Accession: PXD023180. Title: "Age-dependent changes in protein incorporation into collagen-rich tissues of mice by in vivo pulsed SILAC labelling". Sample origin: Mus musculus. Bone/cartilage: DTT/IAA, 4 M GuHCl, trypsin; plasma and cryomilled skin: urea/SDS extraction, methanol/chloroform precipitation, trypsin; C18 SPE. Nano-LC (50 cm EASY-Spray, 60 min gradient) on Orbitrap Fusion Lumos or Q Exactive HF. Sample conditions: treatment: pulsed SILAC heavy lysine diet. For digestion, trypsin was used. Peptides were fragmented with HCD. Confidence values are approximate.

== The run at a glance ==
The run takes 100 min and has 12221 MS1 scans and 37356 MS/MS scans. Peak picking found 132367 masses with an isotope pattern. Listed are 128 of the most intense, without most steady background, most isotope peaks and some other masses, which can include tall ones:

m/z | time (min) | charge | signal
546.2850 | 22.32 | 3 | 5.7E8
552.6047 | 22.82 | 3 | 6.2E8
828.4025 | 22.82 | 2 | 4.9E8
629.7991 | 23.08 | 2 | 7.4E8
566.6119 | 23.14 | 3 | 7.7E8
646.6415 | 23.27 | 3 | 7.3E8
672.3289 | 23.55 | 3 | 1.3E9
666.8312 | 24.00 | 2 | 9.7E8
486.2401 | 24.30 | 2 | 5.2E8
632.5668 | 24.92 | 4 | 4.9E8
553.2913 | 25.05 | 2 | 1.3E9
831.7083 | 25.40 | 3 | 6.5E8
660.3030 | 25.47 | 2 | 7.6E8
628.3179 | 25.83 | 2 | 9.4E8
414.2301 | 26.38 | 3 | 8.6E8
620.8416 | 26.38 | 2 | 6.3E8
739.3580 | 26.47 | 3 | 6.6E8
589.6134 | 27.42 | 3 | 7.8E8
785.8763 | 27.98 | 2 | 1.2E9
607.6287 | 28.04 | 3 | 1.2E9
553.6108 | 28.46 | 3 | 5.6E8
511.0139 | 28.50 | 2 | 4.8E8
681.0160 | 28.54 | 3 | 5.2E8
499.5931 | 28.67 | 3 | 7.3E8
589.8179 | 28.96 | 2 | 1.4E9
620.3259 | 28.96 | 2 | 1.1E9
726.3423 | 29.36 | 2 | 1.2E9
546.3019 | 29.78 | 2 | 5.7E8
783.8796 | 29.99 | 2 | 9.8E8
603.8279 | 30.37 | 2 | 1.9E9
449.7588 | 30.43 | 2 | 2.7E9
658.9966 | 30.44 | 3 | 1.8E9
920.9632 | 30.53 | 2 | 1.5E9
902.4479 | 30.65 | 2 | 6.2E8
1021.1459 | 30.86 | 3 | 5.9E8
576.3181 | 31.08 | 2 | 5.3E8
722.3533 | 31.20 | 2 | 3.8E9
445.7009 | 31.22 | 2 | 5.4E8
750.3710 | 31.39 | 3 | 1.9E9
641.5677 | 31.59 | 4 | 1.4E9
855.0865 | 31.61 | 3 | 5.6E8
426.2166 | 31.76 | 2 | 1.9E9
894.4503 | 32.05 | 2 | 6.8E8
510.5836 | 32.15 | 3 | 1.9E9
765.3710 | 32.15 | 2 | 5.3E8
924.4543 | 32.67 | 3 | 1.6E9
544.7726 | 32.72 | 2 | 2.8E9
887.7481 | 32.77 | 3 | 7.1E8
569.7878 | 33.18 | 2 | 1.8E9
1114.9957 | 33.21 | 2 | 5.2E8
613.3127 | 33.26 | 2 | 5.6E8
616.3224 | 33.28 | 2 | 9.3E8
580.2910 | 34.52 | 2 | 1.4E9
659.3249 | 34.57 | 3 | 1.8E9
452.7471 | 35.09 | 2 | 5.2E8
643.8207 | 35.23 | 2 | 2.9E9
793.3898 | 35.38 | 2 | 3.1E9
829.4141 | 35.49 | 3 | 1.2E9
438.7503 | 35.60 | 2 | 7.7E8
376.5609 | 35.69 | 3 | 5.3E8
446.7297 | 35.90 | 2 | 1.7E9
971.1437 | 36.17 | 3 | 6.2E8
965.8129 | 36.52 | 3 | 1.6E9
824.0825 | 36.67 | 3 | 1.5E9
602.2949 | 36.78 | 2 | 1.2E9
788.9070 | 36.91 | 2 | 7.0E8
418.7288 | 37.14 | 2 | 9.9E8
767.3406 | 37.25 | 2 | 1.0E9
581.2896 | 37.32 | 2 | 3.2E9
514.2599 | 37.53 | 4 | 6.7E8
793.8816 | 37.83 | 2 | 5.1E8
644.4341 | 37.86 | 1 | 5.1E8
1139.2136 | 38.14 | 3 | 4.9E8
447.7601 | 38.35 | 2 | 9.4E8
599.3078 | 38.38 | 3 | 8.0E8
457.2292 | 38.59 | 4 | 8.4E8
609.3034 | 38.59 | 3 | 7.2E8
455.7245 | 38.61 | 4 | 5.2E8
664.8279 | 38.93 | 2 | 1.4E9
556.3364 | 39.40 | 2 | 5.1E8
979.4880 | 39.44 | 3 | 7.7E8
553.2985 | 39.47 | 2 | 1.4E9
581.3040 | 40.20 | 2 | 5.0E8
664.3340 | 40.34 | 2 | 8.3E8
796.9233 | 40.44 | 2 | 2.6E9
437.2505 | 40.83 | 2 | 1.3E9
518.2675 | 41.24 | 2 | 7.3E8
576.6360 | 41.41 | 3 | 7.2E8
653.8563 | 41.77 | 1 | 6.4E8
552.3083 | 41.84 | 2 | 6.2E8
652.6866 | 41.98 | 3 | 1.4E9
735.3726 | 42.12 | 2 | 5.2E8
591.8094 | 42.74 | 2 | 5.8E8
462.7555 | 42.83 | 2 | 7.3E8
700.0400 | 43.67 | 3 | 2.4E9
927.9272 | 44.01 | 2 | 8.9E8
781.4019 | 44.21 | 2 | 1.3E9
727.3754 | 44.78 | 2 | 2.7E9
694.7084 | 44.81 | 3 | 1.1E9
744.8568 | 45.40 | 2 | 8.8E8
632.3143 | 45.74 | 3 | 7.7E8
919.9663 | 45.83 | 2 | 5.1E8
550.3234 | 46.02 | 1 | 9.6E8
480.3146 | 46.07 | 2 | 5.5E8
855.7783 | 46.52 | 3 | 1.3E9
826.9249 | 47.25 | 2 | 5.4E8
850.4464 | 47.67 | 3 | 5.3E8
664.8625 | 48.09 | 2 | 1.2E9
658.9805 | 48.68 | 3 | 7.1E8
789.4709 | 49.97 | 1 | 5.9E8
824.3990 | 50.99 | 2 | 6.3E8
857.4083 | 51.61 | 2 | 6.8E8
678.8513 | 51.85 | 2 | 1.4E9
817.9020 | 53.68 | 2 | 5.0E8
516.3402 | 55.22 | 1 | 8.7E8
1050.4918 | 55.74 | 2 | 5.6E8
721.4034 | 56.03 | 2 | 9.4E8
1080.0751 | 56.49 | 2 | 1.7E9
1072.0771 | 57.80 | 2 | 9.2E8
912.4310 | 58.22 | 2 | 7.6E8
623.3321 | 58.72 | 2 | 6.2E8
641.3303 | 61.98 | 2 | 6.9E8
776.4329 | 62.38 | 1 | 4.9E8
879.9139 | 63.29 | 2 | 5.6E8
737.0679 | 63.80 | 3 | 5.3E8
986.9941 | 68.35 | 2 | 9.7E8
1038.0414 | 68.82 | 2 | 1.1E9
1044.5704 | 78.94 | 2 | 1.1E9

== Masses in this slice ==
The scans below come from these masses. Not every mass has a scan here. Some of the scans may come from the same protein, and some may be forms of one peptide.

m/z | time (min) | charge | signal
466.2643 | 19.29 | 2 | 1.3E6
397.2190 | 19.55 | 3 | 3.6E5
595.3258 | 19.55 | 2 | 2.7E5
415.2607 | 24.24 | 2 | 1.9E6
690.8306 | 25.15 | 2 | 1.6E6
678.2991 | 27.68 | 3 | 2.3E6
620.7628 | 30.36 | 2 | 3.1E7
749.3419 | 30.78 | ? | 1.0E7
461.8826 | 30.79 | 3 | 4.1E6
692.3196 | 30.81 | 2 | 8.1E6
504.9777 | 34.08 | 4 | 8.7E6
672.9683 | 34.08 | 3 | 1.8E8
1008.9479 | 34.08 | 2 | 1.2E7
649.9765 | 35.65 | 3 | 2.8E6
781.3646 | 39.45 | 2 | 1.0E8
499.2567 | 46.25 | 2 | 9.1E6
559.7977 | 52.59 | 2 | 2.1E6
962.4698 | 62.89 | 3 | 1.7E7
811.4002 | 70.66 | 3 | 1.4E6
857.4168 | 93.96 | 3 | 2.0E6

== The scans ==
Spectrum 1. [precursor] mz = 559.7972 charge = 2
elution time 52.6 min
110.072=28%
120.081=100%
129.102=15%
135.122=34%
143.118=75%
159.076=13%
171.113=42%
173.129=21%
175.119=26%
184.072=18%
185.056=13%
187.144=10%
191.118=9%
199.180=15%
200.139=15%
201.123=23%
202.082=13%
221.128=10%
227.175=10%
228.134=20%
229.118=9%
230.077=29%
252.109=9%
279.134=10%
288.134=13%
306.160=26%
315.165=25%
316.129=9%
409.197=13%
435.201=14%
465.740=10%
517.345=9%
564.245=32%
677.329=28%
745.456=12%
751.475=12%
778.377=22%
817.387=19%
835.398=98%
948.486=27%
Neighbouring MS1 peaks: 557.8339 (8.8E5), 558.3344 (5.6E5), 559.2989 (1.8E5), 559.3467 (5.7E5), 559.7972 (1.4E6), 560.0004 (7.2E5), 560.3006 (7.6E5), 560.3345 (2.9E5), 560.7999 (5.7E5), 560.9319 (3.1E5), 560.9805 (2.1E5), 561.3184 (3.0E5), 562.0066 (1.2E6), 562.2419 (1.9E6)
Best match: GLLGTLEEMR (99%)
Assignments:
y7: 835.398
a2: 143.118
b2: 171.113
y4: 564.245
y5: 677.329
y8: 948.486
y1: 175.119
y2: 306.160
y6: 778.377
y7-H2O: 817.387
internal-LL-CO: 199.180
y3: 435.201
internal-GT: 159.076
y7-H2O 2+: 409.197
internal-LL: 227.175
y8-H2O 2+: 465.740

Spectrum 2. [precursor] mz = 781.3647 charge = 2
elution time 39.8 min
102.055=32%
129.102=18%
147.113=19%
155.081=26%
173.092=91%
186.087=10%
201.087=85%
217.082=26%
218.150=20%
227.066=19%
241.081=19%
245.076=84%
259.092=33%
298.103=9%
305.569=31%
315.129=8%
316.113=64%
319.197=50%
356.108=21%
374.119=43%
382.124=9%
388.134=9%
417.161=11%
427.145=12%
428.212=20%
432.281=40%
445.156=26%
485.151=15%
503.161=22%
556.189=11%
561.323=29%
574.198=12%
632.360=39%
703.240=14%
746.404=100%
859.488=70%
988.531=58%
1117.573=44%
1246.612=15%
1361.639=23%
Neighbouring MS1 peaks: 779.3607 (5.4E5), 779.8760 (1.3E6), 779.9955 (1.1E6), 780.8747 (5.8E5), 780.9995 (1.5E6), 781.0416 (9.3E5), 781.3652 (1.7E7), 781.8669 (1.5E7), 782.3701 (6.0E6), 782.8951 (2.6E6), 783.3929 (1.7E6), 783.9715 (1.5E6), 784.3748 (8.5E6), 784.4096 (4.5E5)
Best match: AEDEEEINAELTAK (99%)
Assignments:
y7: 746.404
a2: 173.092
b2: 201.087
internal-ED: 245.076
y8: 859.488
b3: 316.113
y9: 988.531
y3: 319.197
y10: 1117.573
internal-EDE: 374.119
y4: 432.281
y6: 632.360
internal-EE: 259.092
Imm-E: 102.055
y5: 561.323
b4: 445.156
internal-ED-CO: 217.082
y12: 1361.639
internal-EDEE: 503.161
internal-EDE-H2O: 356.108
internal-EINA: 428.212
y2: 218.150
y1: 147.113
internal-EE-H2O: 241.081
internal-ED-H2O: 227.066
y1-H2O: 129.102
y11: 1246.612
b6: 703.240
b4-H2O: 427.145
b5: 574.198
b5-H2O: 556.189
a4: 417.161
internal-NA: 186.087
internal-EEE: 388.134
b3-H2O: 298.103
internal-NAE: 315.129

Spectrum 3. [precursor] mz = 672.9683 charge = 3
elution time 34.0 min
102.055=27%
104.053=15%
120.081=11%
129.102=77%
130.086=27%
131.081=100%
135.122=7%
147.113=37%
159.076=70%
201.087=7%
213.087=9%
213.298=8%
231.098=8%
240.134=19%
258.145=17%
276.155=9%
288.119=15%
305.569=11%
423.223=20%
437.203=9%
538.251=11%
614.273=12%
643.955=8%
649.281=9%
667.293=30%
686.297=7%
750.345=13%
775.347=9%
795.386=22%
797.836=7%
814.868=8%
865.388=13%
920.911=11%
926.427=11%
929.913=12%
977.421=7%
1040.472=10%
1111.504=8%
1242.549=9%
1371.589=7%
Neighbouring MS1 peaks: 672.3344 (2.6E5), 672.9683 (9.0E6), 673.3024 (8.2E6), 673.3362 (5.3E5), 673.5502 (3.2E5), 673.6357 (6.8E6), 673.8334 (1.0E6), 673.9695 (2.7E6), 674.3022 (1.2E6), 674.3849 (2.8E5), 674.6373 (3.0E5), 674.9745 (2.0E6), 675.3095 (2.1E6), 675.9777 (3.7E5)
Best match: SAETEKEMANMKEDFEK (99%)
Assignments:
a2: 131.081
y1-H2O: 129.102
b2: 159.076
y1: 147.113
y5: 667.293
y1-NH3: 130.086
Imm-E: 102.055
y6: 795.386
y3: 423.223
y2-H2O: 258.145
Imm-M: 104.053
b3: 288.119
y14 2+: 865.388
y12 2+: 750.345
y15 2+: 929.913
Imm-F: 120.081
y4: 538.251
y15-H2O 2+: 920.911
y7: 926.427
y8: 1040.472
b7: 775.347
y5-H2O: 649.281
y2: 276.155
internal-ET-H2O: 213.087
y10: 1242.549
y13 2+: 814.868
y16 3+: 643.955
internal-ET: 231.098
y9: 1111.504
b14 2+: 797.836
y11: 1371.589
b9: 977.421
y11 2+: 686.297
internal-AE: 201.087

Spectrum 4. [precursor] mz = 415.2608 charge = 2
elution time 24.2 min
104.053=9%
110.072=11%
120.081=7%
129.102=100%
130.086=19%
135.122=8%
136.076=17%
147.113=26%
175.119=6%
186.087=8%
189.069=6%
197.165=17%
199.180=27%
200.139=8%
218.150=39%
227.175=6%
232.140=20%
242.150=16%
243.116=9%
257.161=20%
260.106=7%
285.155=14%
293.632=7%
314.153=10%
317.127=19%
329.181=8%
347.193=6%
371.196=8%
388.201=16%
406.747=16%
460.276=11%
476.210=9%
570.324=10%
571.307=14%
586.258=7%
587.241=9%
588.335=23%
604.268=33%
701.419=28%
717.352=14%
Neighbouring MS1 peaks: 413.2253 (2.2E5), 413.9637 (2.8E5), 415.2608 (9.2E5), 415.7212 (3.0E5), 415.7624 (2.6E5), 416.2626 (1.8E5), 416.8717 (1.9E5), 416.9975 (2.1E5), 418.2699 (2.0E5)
Best match: KIQLEAK (99%)
Assignments:
y1-H2O: 129.102
y2: 218.150
y6: 701.419
y1: 147.113
y5: 588.335
y1-NH3: 130.086
prec-NH3 2+: 406.747
y5-NH3: 571.307
y4: 460.276
y5-H2O: 570.324
y3-H2O: 329.181
y2-H2O: 200.139
y3: 347.193

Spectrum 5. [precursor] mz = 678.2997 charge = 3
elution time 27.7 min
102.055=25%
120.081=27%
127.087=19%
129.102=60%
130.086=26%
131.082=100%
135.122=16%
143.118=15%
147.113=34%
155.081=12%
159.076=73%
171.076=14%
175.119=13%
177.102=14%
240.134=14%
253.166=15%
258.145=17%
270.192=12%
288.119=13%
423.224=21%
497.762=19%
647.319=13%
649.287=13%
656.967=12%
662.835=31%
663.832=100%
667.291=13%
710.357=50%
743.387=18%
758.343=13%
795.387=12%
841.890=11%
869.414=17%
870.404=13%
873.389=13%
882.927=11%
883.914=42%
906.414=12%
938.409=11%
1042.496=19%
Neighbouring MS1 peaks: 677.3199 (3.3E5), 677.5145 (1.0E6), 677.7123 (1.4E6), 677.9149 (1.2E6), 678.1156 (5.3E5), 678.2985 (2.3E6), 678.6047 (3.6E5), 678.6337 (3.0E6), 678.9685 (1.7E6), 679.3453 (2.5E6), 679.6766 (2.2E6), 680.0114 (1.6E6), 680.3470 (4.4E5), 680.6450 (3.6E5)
Against scan 3, this peptide measures about 15.99 Da heavier. The peaks in common include scan 3's b2, b3, y1, y3, y5 and y6. Moved by the same mass, divided by the ion's charge: that scan's y12 2+ to 758.343, y14 2+ to 873.389.
Best match: SAETEKEM[+15.9949]ANMKEDFEK (65%) / SAETEKEMANM[+15.9949]KEDFEK (25%)
Assignments (best match):
a2: 131.082
b2: 159.076
y1-H2O: 129.102
y1: 147.113
Imm-F: 120.081
y1-NH3: 130.086
Imm-E: 102.055
y3: 423.224
y2-H2O: 258.145
y12 2+: 758.343
y5: 667.291
y5-H2O: 649.287
b3: 288.119
y14 2+: 873.389
prec-CH4SO 3+: 656.967
y6: 795.387

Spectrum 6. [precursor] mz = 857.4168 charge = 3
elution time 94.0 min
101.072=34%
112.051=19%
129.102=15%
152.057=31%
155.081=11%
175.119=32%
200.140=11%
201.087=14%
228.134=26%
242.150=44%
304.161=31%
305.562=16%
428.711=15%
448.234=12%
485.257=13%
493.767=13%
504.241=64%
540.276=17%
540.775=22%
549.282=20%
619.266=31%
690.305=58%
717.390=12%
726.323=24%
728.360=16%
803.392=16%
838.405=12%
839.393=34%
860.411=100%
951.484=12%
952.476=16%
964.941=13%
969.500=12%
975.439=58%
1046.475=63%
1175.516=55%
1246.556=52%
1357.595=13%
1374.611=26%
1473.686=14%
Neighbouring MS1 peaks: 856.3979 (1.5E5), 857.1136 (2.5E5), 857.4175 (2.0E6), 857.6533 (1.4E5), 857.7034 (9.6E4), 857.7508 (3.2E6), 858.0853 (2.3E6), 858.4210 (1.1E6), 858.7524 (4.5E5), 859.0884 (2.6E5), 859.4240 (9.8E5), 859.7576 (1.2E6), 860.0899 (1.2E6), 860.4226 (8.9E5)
Best match: QEKNDLQLQVQAEADGLADAEER (99%)
Assignments:
y8: 860.411
y4: 504.241
y10: 1046.475
y9: 975.439
y6: 690.305
y11: 1175.516
y12: 1246.556
internal-LQ: 242.150
a1: 101.072
b7-NH3: 839.393
y1: 175.119
y2: 304.161
y5: 619.266
y13: 1374.611
internal-QV: 228.134
b9-NH3 2+: 540.775
b9 2+: 549.282
b9-H2O 2+: 540.276
y7: 803.392
b6: 728.360
b8-NH3: 952.476
b7 2+: 428.711
internal-AE: 201.087
y14: 1473.686
b8 2+: 485.257
y13-NH3: 1357.595
b8-H2O: 951.484
b8: 969.500
b7-H2O: 838.405
internal-QV-CO: 200.140

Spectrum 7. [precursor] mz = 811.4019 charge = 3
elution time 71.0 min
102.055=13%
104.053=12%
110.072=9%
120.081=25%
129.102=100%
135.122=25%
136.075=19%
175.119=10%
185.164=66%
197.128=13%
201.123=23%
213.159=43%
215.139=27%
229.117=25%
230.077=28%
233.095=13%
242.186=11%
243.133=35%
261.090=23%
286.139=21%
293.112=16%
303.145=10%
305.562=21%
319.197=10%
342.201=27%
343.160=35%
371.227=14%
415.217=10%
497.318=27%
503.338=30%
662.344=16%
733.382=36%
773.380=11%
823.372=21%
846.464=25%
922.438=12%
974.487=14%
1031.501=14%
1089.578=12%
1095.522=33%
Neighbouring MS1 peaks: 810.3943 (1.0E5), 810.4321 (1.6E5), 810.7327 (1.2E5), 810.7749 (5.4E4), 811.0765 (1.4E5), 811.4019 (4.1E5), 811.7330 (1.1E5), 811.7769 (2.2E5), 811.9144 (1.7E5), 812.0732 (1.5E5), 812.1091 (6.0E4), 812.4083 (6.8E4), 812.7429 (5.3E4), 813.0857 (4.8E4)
Best match: unassigned

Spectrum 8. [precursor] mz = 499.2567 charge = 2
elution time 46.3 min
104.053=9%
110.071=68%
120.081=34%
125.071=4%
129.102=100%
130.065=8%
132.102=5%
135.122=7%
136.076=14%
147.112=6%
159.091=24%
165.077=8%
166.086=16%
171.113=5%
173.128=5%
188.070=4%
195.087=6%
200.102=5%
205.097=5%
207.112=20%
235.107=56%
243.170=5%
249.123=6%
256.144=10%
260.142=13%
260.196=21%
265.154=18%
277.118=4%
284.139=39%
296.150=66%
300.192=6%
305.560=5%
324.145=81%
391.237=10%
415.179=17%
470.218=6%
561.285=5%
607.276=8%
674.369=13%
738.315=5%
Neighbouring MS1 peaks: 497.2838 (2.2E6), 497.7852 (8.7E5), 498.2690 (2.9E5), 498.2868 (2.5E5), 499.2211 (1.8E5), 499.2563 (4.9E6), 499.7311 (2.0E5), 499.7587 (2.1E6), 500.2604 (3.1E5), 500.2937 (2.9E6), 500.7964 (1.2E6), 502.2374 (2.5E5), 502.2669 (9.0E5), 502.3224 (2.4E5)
Best match: HWPWMKL (90%)
Assignments:
b2: 324.145
Imm-H: 110.071
a2: 296.150
internal-WP: 284.139
Imm-W: 159.091
y2: 260.196
internal-PWM: 415.179
internal-MK: 260.142
y5: 674.369
y3: 391.237
internal-WP-CO: 256.144
Imm-M: 104.053
b4: 607.276
internal-WPW: 470.218
b5: 738.315
y2-NH3: 243.170
y1: 132.102

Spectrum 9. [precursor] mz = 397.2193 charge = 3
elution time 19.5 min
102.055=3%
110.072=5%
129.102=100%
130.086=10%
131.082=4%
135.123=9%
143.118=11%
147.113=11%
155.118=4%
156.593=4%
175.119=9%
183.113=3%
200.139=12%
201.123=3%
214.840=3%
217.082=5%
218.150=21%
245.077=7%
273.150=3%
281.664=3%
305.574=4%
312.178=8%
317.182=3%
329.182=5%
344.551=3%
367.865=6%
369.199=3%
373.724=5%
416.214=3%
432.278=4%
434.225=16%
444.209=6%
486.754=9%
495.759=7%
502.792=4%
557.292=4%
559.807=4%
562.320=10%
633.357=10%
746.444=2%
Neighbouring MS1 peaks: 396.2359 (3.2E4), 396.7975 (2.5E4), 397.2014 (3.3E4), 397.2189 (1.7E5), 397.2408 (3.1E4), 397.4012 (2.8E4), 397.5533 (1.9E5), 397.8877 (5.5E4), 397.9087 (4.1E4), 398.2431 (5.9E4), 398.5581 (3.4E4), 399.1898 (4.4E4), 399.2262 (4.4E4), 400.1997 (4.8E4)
Best match: AKEDLAKSEAK (99%)
Assignments:
y1-H2O: 129.102
y2: 218.150
y4: 434.225
b2: 200.139
y1: 147.113
y6: 633.357
y5: 562.320
y1-NH3: 130.086
b9 2+: 486.754
y9 2+: 495.759
internal-ED: 245.077
b4: 444.209
y7 2+: 373.724
internal-SE: 217.082
b3: 329.182
b5: 557.292
y10 2+: 559.807
y4-H2O: 416.214
b2-NH3: 183.113
y6 2+: 317.182
y2-NH3: 201.123
y5-NH3 2+: 273.150
Imm-E: 102.055
y5 2+: 281.664
y7: 746.444

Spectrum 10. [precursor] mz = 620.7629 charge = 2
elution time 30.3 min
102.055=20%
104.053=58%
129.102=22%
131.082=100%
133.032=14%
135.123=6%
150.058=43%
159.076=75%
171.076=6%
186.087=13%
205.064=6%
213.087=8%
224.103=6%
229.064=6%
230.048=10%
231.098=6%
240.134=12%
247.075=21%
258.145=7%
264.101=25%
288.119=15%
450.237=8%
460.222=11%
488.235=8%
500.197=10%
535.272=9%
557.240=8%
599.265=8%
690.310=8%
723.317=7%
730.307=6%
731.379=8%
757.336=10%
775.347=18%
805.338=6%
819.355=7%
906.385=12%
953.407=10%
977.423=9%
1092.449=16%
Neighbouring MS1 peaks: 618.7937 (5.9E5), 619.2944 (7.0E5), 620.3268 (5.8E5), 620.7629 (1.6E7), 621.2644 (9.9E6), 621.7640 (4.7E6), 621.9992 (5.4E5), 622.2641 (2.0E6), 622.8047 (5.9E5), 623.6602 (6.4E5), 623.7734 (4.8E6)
Against scan 3, the neutral mass is about 776.37 Da lighter. The peaks in common include that scan's b2, b3, b7 and b9. Moved by the same mass: scan 3's y7 to 150.058 (y1 here), y8 to 264.101 (y2 here).
Best match: SAETEKEMANM (99%)
Assignments:
a2: 131.082
b2: 159.076
Imm-M: 104.053
y1: 150.058
y2: 264.101
y2-NH3: 247.075
Imm-E: 102.055
b7: 775.347
b3: 288.119
internal-AN: 186.087
internal-EK-H2O: 240.134
b8: 906.385
internal-KEMA: 460.222
b5-H2O: 500.197
b7-H2O: 757.336
y8: 953.407
b9: 977.423
internal-ET-H2O: 213.087
internal-ETEK: 488.235
y6: 723.317
internal-EK: 258.145
internal-ET: 231.098

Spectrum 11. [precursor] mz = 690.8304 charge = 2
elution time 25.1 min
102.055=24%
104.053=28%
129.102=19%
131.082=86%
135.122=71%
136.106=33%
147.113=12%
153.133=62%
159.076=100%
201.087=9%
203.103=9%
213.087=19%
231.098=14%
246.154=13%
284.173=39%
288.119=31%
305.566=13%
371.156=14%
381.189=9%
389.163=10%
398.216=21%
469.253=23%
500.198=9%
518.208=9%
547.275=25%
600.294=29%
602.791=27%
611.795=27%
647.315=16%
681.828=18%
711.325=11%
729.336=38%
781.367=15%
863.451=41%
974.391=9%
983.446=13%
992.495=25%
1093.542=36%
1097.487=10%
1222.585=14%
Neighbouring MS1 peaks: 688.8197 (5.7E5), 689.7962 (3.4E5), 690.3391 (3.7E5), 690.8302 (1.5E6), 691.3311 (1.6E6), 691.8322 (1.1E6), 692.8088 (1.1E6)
Relative to scan 10, this peptide measures about 140.14 Da heavier. Shared peaks include scan 10's b2 and b3. Shifted by that mass: scan 10's y6 to 863.451 (y7 here), y8 to 1093.542 (y9 here).
Best match: SAETEK[+6.0201]EMANMK[+6.0201] (99%)
Assignments:
b2: 159.076
a2: 131.082
y1-H2O: 135.122
y1: 153.133
y7: 863.451
y2: 284.173
y6: 729.336
y9: 1093.542
y1-NH3: 136.106
b3: 288.119
y5: 600.294
Imm-M: 104.053
y10-H2O 2+: 602.791
y10 2+: 611.795
y9 2+: 547.275
y8: 992.495
Imm-E: 102.055
y4: 469.253
y3: 398.216
internal-ET-H2O: 213.087
prec-H2O 2+: 681.828
y11 2+: 647.315
b7: 781.367
internal-ET: 231.098
y10: 1222.585
b4-H2O: 371.156
b9: 983.446
y6-H2O: 711.325
b4: 389.163
b10: 1097.487
b5-H2O: 500.198
b5: 518.208
internal-AE: 201.087
y3-NH3: 381.189
internal-ET-CO: 203.103

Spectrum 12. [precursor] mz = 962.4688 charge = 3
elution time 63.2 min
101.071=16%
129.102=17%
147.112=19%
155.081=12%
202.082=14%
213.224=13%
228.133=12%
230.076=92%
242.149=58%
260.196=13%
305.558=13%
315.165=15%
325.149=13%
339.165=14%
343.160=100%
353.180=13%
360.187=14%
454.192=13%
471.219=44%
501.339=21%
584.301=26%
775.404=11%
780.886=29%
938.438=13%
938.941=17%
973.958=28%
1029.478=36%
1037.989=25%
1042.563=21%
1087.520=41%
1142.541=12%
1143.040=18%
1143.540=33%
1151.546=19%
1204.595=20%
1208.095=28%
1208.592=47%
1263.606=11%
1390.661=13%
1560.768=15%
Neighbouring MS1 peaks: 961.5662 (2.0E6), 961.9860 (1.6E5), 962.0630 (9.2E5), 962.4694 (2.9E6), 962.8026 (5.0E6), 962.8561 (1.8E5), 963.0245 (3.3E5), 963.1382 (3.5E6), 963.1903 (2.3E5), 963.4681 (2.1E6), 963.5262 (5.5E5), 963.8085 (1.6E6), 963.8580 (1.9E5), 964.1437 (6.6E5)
Best match: NDLQLQVQAEADGLADAEERCDQLIK (99%)
Assignments:
b3: 343.160
b2: 230.076
internal-LQ: 242.149
y22 2+ M+1: 1208.592
b4: 471.219
y20 2+: 1087.520
y19-NH3 2+: 1029.478
y21-NH3 2+ M+1: 1143.540
y14 2+: 780.886
y22 2+: 1208.095
y18 2+: 973.958
b5: 584.301
y19 2+: 1037.989
y4: 501.339
y10: 1204.595
y21 2+: 1151.546
y1: 147.112
y21-NH3 2+: 1143.040
y17 2+ M+1: 938.941
y1-H2O: 129.102
Imm-Q: 101.071
a3: 315.165
y14: 1560.768
a2: 202.082
y6 2+: 360.187
y2: 260.196
b4-NH3: 454.192
y12: 1390.661
y17 2+: 938.438
b3-H2O: 325.149
internal-QV: 228.133
y21-H2O 2+: 1142.541
y23-NH3 2+: 1263.606

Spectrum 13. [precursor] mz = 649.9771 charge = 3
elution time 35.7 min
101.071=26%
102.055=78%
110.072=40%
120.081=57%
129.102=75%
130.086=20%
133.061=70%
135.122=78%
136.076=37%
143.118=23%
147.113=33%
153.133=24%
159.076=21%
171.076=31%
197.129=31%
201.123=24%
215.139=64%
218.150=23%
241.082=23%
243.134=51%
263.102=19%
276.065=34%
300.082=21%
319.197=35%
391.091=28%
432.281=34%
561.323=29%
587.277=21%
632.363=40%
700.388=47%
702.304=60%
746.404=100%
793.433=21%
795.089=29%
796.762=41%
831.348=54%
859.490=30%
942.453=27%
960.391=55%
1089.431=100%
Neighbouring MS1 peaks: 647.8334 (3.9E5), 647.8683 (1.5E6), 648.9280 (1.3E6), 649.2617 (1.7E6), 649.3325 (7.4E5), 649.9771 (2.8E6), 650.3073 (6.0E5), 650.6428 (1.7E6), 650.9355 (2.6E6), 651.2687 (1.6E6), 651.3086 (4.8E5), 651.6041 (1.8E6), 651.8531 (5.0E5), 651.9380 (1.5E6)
Compared with scan 2, the neutral mass is about 386.19 Da heavier. Shared peaks include that scan's y1, y2, y3, y4, y5, y6, y7 and y8. Shifted by that mass: that scan's b2 to 587.277 (b5 here), b3 to 702.304 (b6 here), b4 to 831.348 (b7 here), b5 to 960.391 (b8 here), b6 to 1089.431 (b9 here).
Best match: TERAEDEEEINAELTAK (99%)
Assignments:
y7: 746.404
b9: 1089.431
Imm-E: 102.055
y1-H2O: 129.102
b6: 702.304
b8: 960.391
b7: 831.348
y6: 632.363
y3: 319.197
y4: 432.281
y1: 147.113
y8: 859.490
y5: 561.323
y2-NH3: 201.123
y2: 218.150
b5: 587.277
y1-NH3: 130.086

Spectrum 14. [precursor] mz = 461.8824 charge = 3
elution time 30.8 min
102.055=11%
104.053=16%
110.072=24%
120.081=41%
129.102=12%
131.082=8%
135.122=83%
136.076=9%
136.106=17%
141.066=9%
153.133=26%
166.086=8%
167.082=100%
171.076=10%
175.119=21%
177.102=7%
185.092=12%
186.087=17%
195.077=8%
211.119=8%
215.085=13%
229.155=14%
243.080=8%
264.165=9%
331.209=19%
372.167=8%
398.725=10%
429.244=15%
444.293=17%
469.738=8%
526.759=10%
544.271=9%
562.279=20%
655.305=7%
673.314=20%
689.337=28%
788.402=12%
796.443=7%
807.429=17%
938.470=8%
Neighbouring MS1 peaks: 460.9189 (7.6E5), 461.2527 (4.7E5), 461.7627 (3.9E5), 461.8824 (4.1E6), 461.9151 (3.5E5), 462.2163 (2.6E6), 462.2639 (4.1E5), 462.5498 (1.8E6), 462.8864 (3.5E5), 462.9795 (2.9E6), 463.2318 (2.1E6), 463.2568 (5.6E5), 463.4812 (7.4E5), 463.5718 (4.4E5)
Best match: EMANMK[+6.0201]EDFEK[+6.0201] (99%)
Assignments:
y1-H2O: 135.122
Imm-F: 120.081
y1: 153.133
y5: 673.314
y9 2+: 562.279
y1-NH3: 136.106
y6: 807.429
Imm-M: 104.053
y3: 429.244
a1: 102.055
y8 2+: 526.759
y2-H2O: 264.165
y4: 544.271
y7 2+: 469.738
y7: 938.470
b2-H2O: 243.080
y5-H2O: 655.305

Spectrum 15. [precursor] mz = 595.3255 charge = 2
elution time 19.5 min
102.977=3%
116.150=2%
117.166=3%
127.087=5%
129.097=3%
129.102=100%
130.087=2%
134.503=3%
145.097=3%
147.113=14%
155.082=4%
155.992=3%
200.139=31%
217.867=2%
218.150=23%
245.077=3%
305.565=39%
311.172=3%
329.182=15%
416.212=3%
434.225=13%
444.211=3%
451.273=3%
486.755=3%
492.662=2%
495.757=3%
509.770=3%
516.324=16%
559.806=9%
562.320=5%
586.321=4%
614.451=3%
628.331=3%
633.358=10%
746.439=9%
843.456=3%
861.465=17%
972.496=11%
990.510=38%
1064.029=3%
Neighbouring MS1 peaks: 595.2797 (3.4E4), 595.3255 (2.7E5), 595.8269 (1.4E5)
The same neutral mass as scan 9, in a different charge state and at about the same time. The peaks in common include that scan's y1, y2, y4, y5, y6, y7, y9 2+ and y10 2+.
Best match: AKEDLAKSEAK (99%)
Assignments:
y1-H2O: 129.102
y9: 990.510
b2: 200.139
y2: 218.150
y8: 861.465
b3: 329.182
y1: 147.113
y4: 434.225
b9: 972.496
y6: 633.358
y7: 746.439
y10 2+: 559.806
y5: 562.320
prec-H2O 2+: 586.321
internal-ED: 245.077
y4-H2O: 416.212
y9 2+: 495.757
b8: 843.456
b3-H2O: 311.172
b9 2+: 486.755
b6: 628.331
b4: 444.211
y1-NH3: 130.087

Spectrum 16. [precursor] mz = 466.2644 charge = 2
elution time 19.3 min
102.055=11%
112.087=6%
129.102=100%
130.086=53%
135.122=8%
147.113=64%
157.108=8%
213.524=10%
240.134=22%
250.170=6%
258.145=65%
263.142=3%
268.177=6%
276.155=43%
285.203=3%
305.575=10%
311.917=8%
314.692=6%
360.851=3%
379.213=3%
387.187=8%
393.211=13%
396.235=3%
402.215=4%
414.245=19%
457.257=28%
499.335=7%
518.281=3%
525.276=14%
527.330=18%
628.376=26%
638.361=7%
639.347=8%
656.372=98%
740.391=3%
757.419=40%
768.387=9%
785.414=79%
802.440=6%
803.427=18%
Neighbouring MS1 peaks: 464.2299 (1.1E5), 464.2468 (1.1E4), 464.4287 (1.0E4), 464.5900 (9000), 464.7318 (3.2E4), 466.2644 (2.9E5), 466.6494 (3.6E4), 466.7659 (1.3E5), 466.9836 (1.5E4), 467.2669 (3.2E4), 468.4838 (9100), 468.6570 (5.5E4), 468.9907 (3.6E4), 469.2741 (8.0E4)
Best match: RKELEEK (99%)
Assignments:
y1-H2O: 129.102
b5: 656.372
b6: 785.414
y2-H2O: 258.145
y1: 147.113
y1-NH3: 130.086
y2: 276.155
a6: 757.419
prec-H2O 2+: 457.257
a5: 628.376
b3: 414.245
b4: 527.330
b6 2+: 393.211
Imm-E: 102.055
b6-NH3: 768.387
b5-NH3: 639.347
y3-H2O: 387.187
b5-H2O: 638.361
a4: 499.335
Imm-R-NH3: 112.087
b2-NH3: 268.177
y4: 518.281
b3-H2O: 396.235
b2: 285.203

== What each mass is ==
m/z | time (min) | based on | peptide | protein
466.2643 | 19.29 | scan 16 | RKELEEK | Myh4 (or a close relative)
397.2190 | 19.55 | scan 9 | AKEDLAKSEAK | Myh4
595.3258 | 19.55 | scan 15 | AKEDLAKSEAK | Myh4
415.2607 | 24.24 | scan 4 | KIQLEAK | Myh4 (or a close relative)
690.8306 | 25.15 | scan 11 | SAETEK[+6.0201]EMANMK[+6.0201] | Myh4 (or a close relative)
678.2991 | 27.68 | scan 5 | SAETEKEM[+15.9949]ANMKEDFEK (site uncertain) | Myh4
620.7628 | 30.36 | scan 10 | SAETEKEMANM | Myh4 (or a close relative)
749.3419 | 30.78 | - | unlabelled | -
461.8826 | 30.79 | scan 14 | EMANMK[+6.0201]EDFEK[+6.0201] | Myh4
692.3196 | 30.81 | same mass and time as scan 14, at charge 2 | EMANMK[+6.0201]EDFEK[+6.0201] | Myh4
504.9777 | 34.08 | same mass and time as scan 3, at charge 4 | SAETEKEMANMKEDFEK | Myh4
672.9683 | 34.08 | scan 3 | SAETEKEMANMKEDFEK | Myh4
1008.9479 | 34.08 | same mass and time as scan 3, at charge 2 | SAETEKEMANMKEDFEK | Myh4
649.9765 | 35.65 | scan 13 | TERAEDEEEINAELTAK | Myh4 (or a close relative)
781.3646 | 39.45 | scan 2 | AEDEEEINAELTAK | Myh4 (or a close relative)
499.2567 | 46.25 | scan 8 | HWPWMKL | Myh4 (or a close relative)
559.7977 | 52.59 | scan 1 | GLLGTLEEMR | Myh4 (or a close relative)
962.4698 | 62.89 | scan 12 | NDLQLQVQAEADGLADAEERCDQLIK | Myh4
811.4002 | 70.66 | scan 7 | unlabelled | -
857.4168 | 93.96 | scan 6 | QEKNDLQLQVQAEADGLADAEER | Myh4

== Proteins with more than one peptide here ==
- Scans 1, 2, 3, 4, 5, 6, 8, 9, 10, 11, 12, 13, 14, 15 and 16: 13 peptides of Myosin-4 (Myh4, Q5SX39). These scans cover residues 772-781, 830-836, 846-880, 886-914, 916-922 and 927-943 of its 1939 residues. 8 of the peptides could also come from a close relative.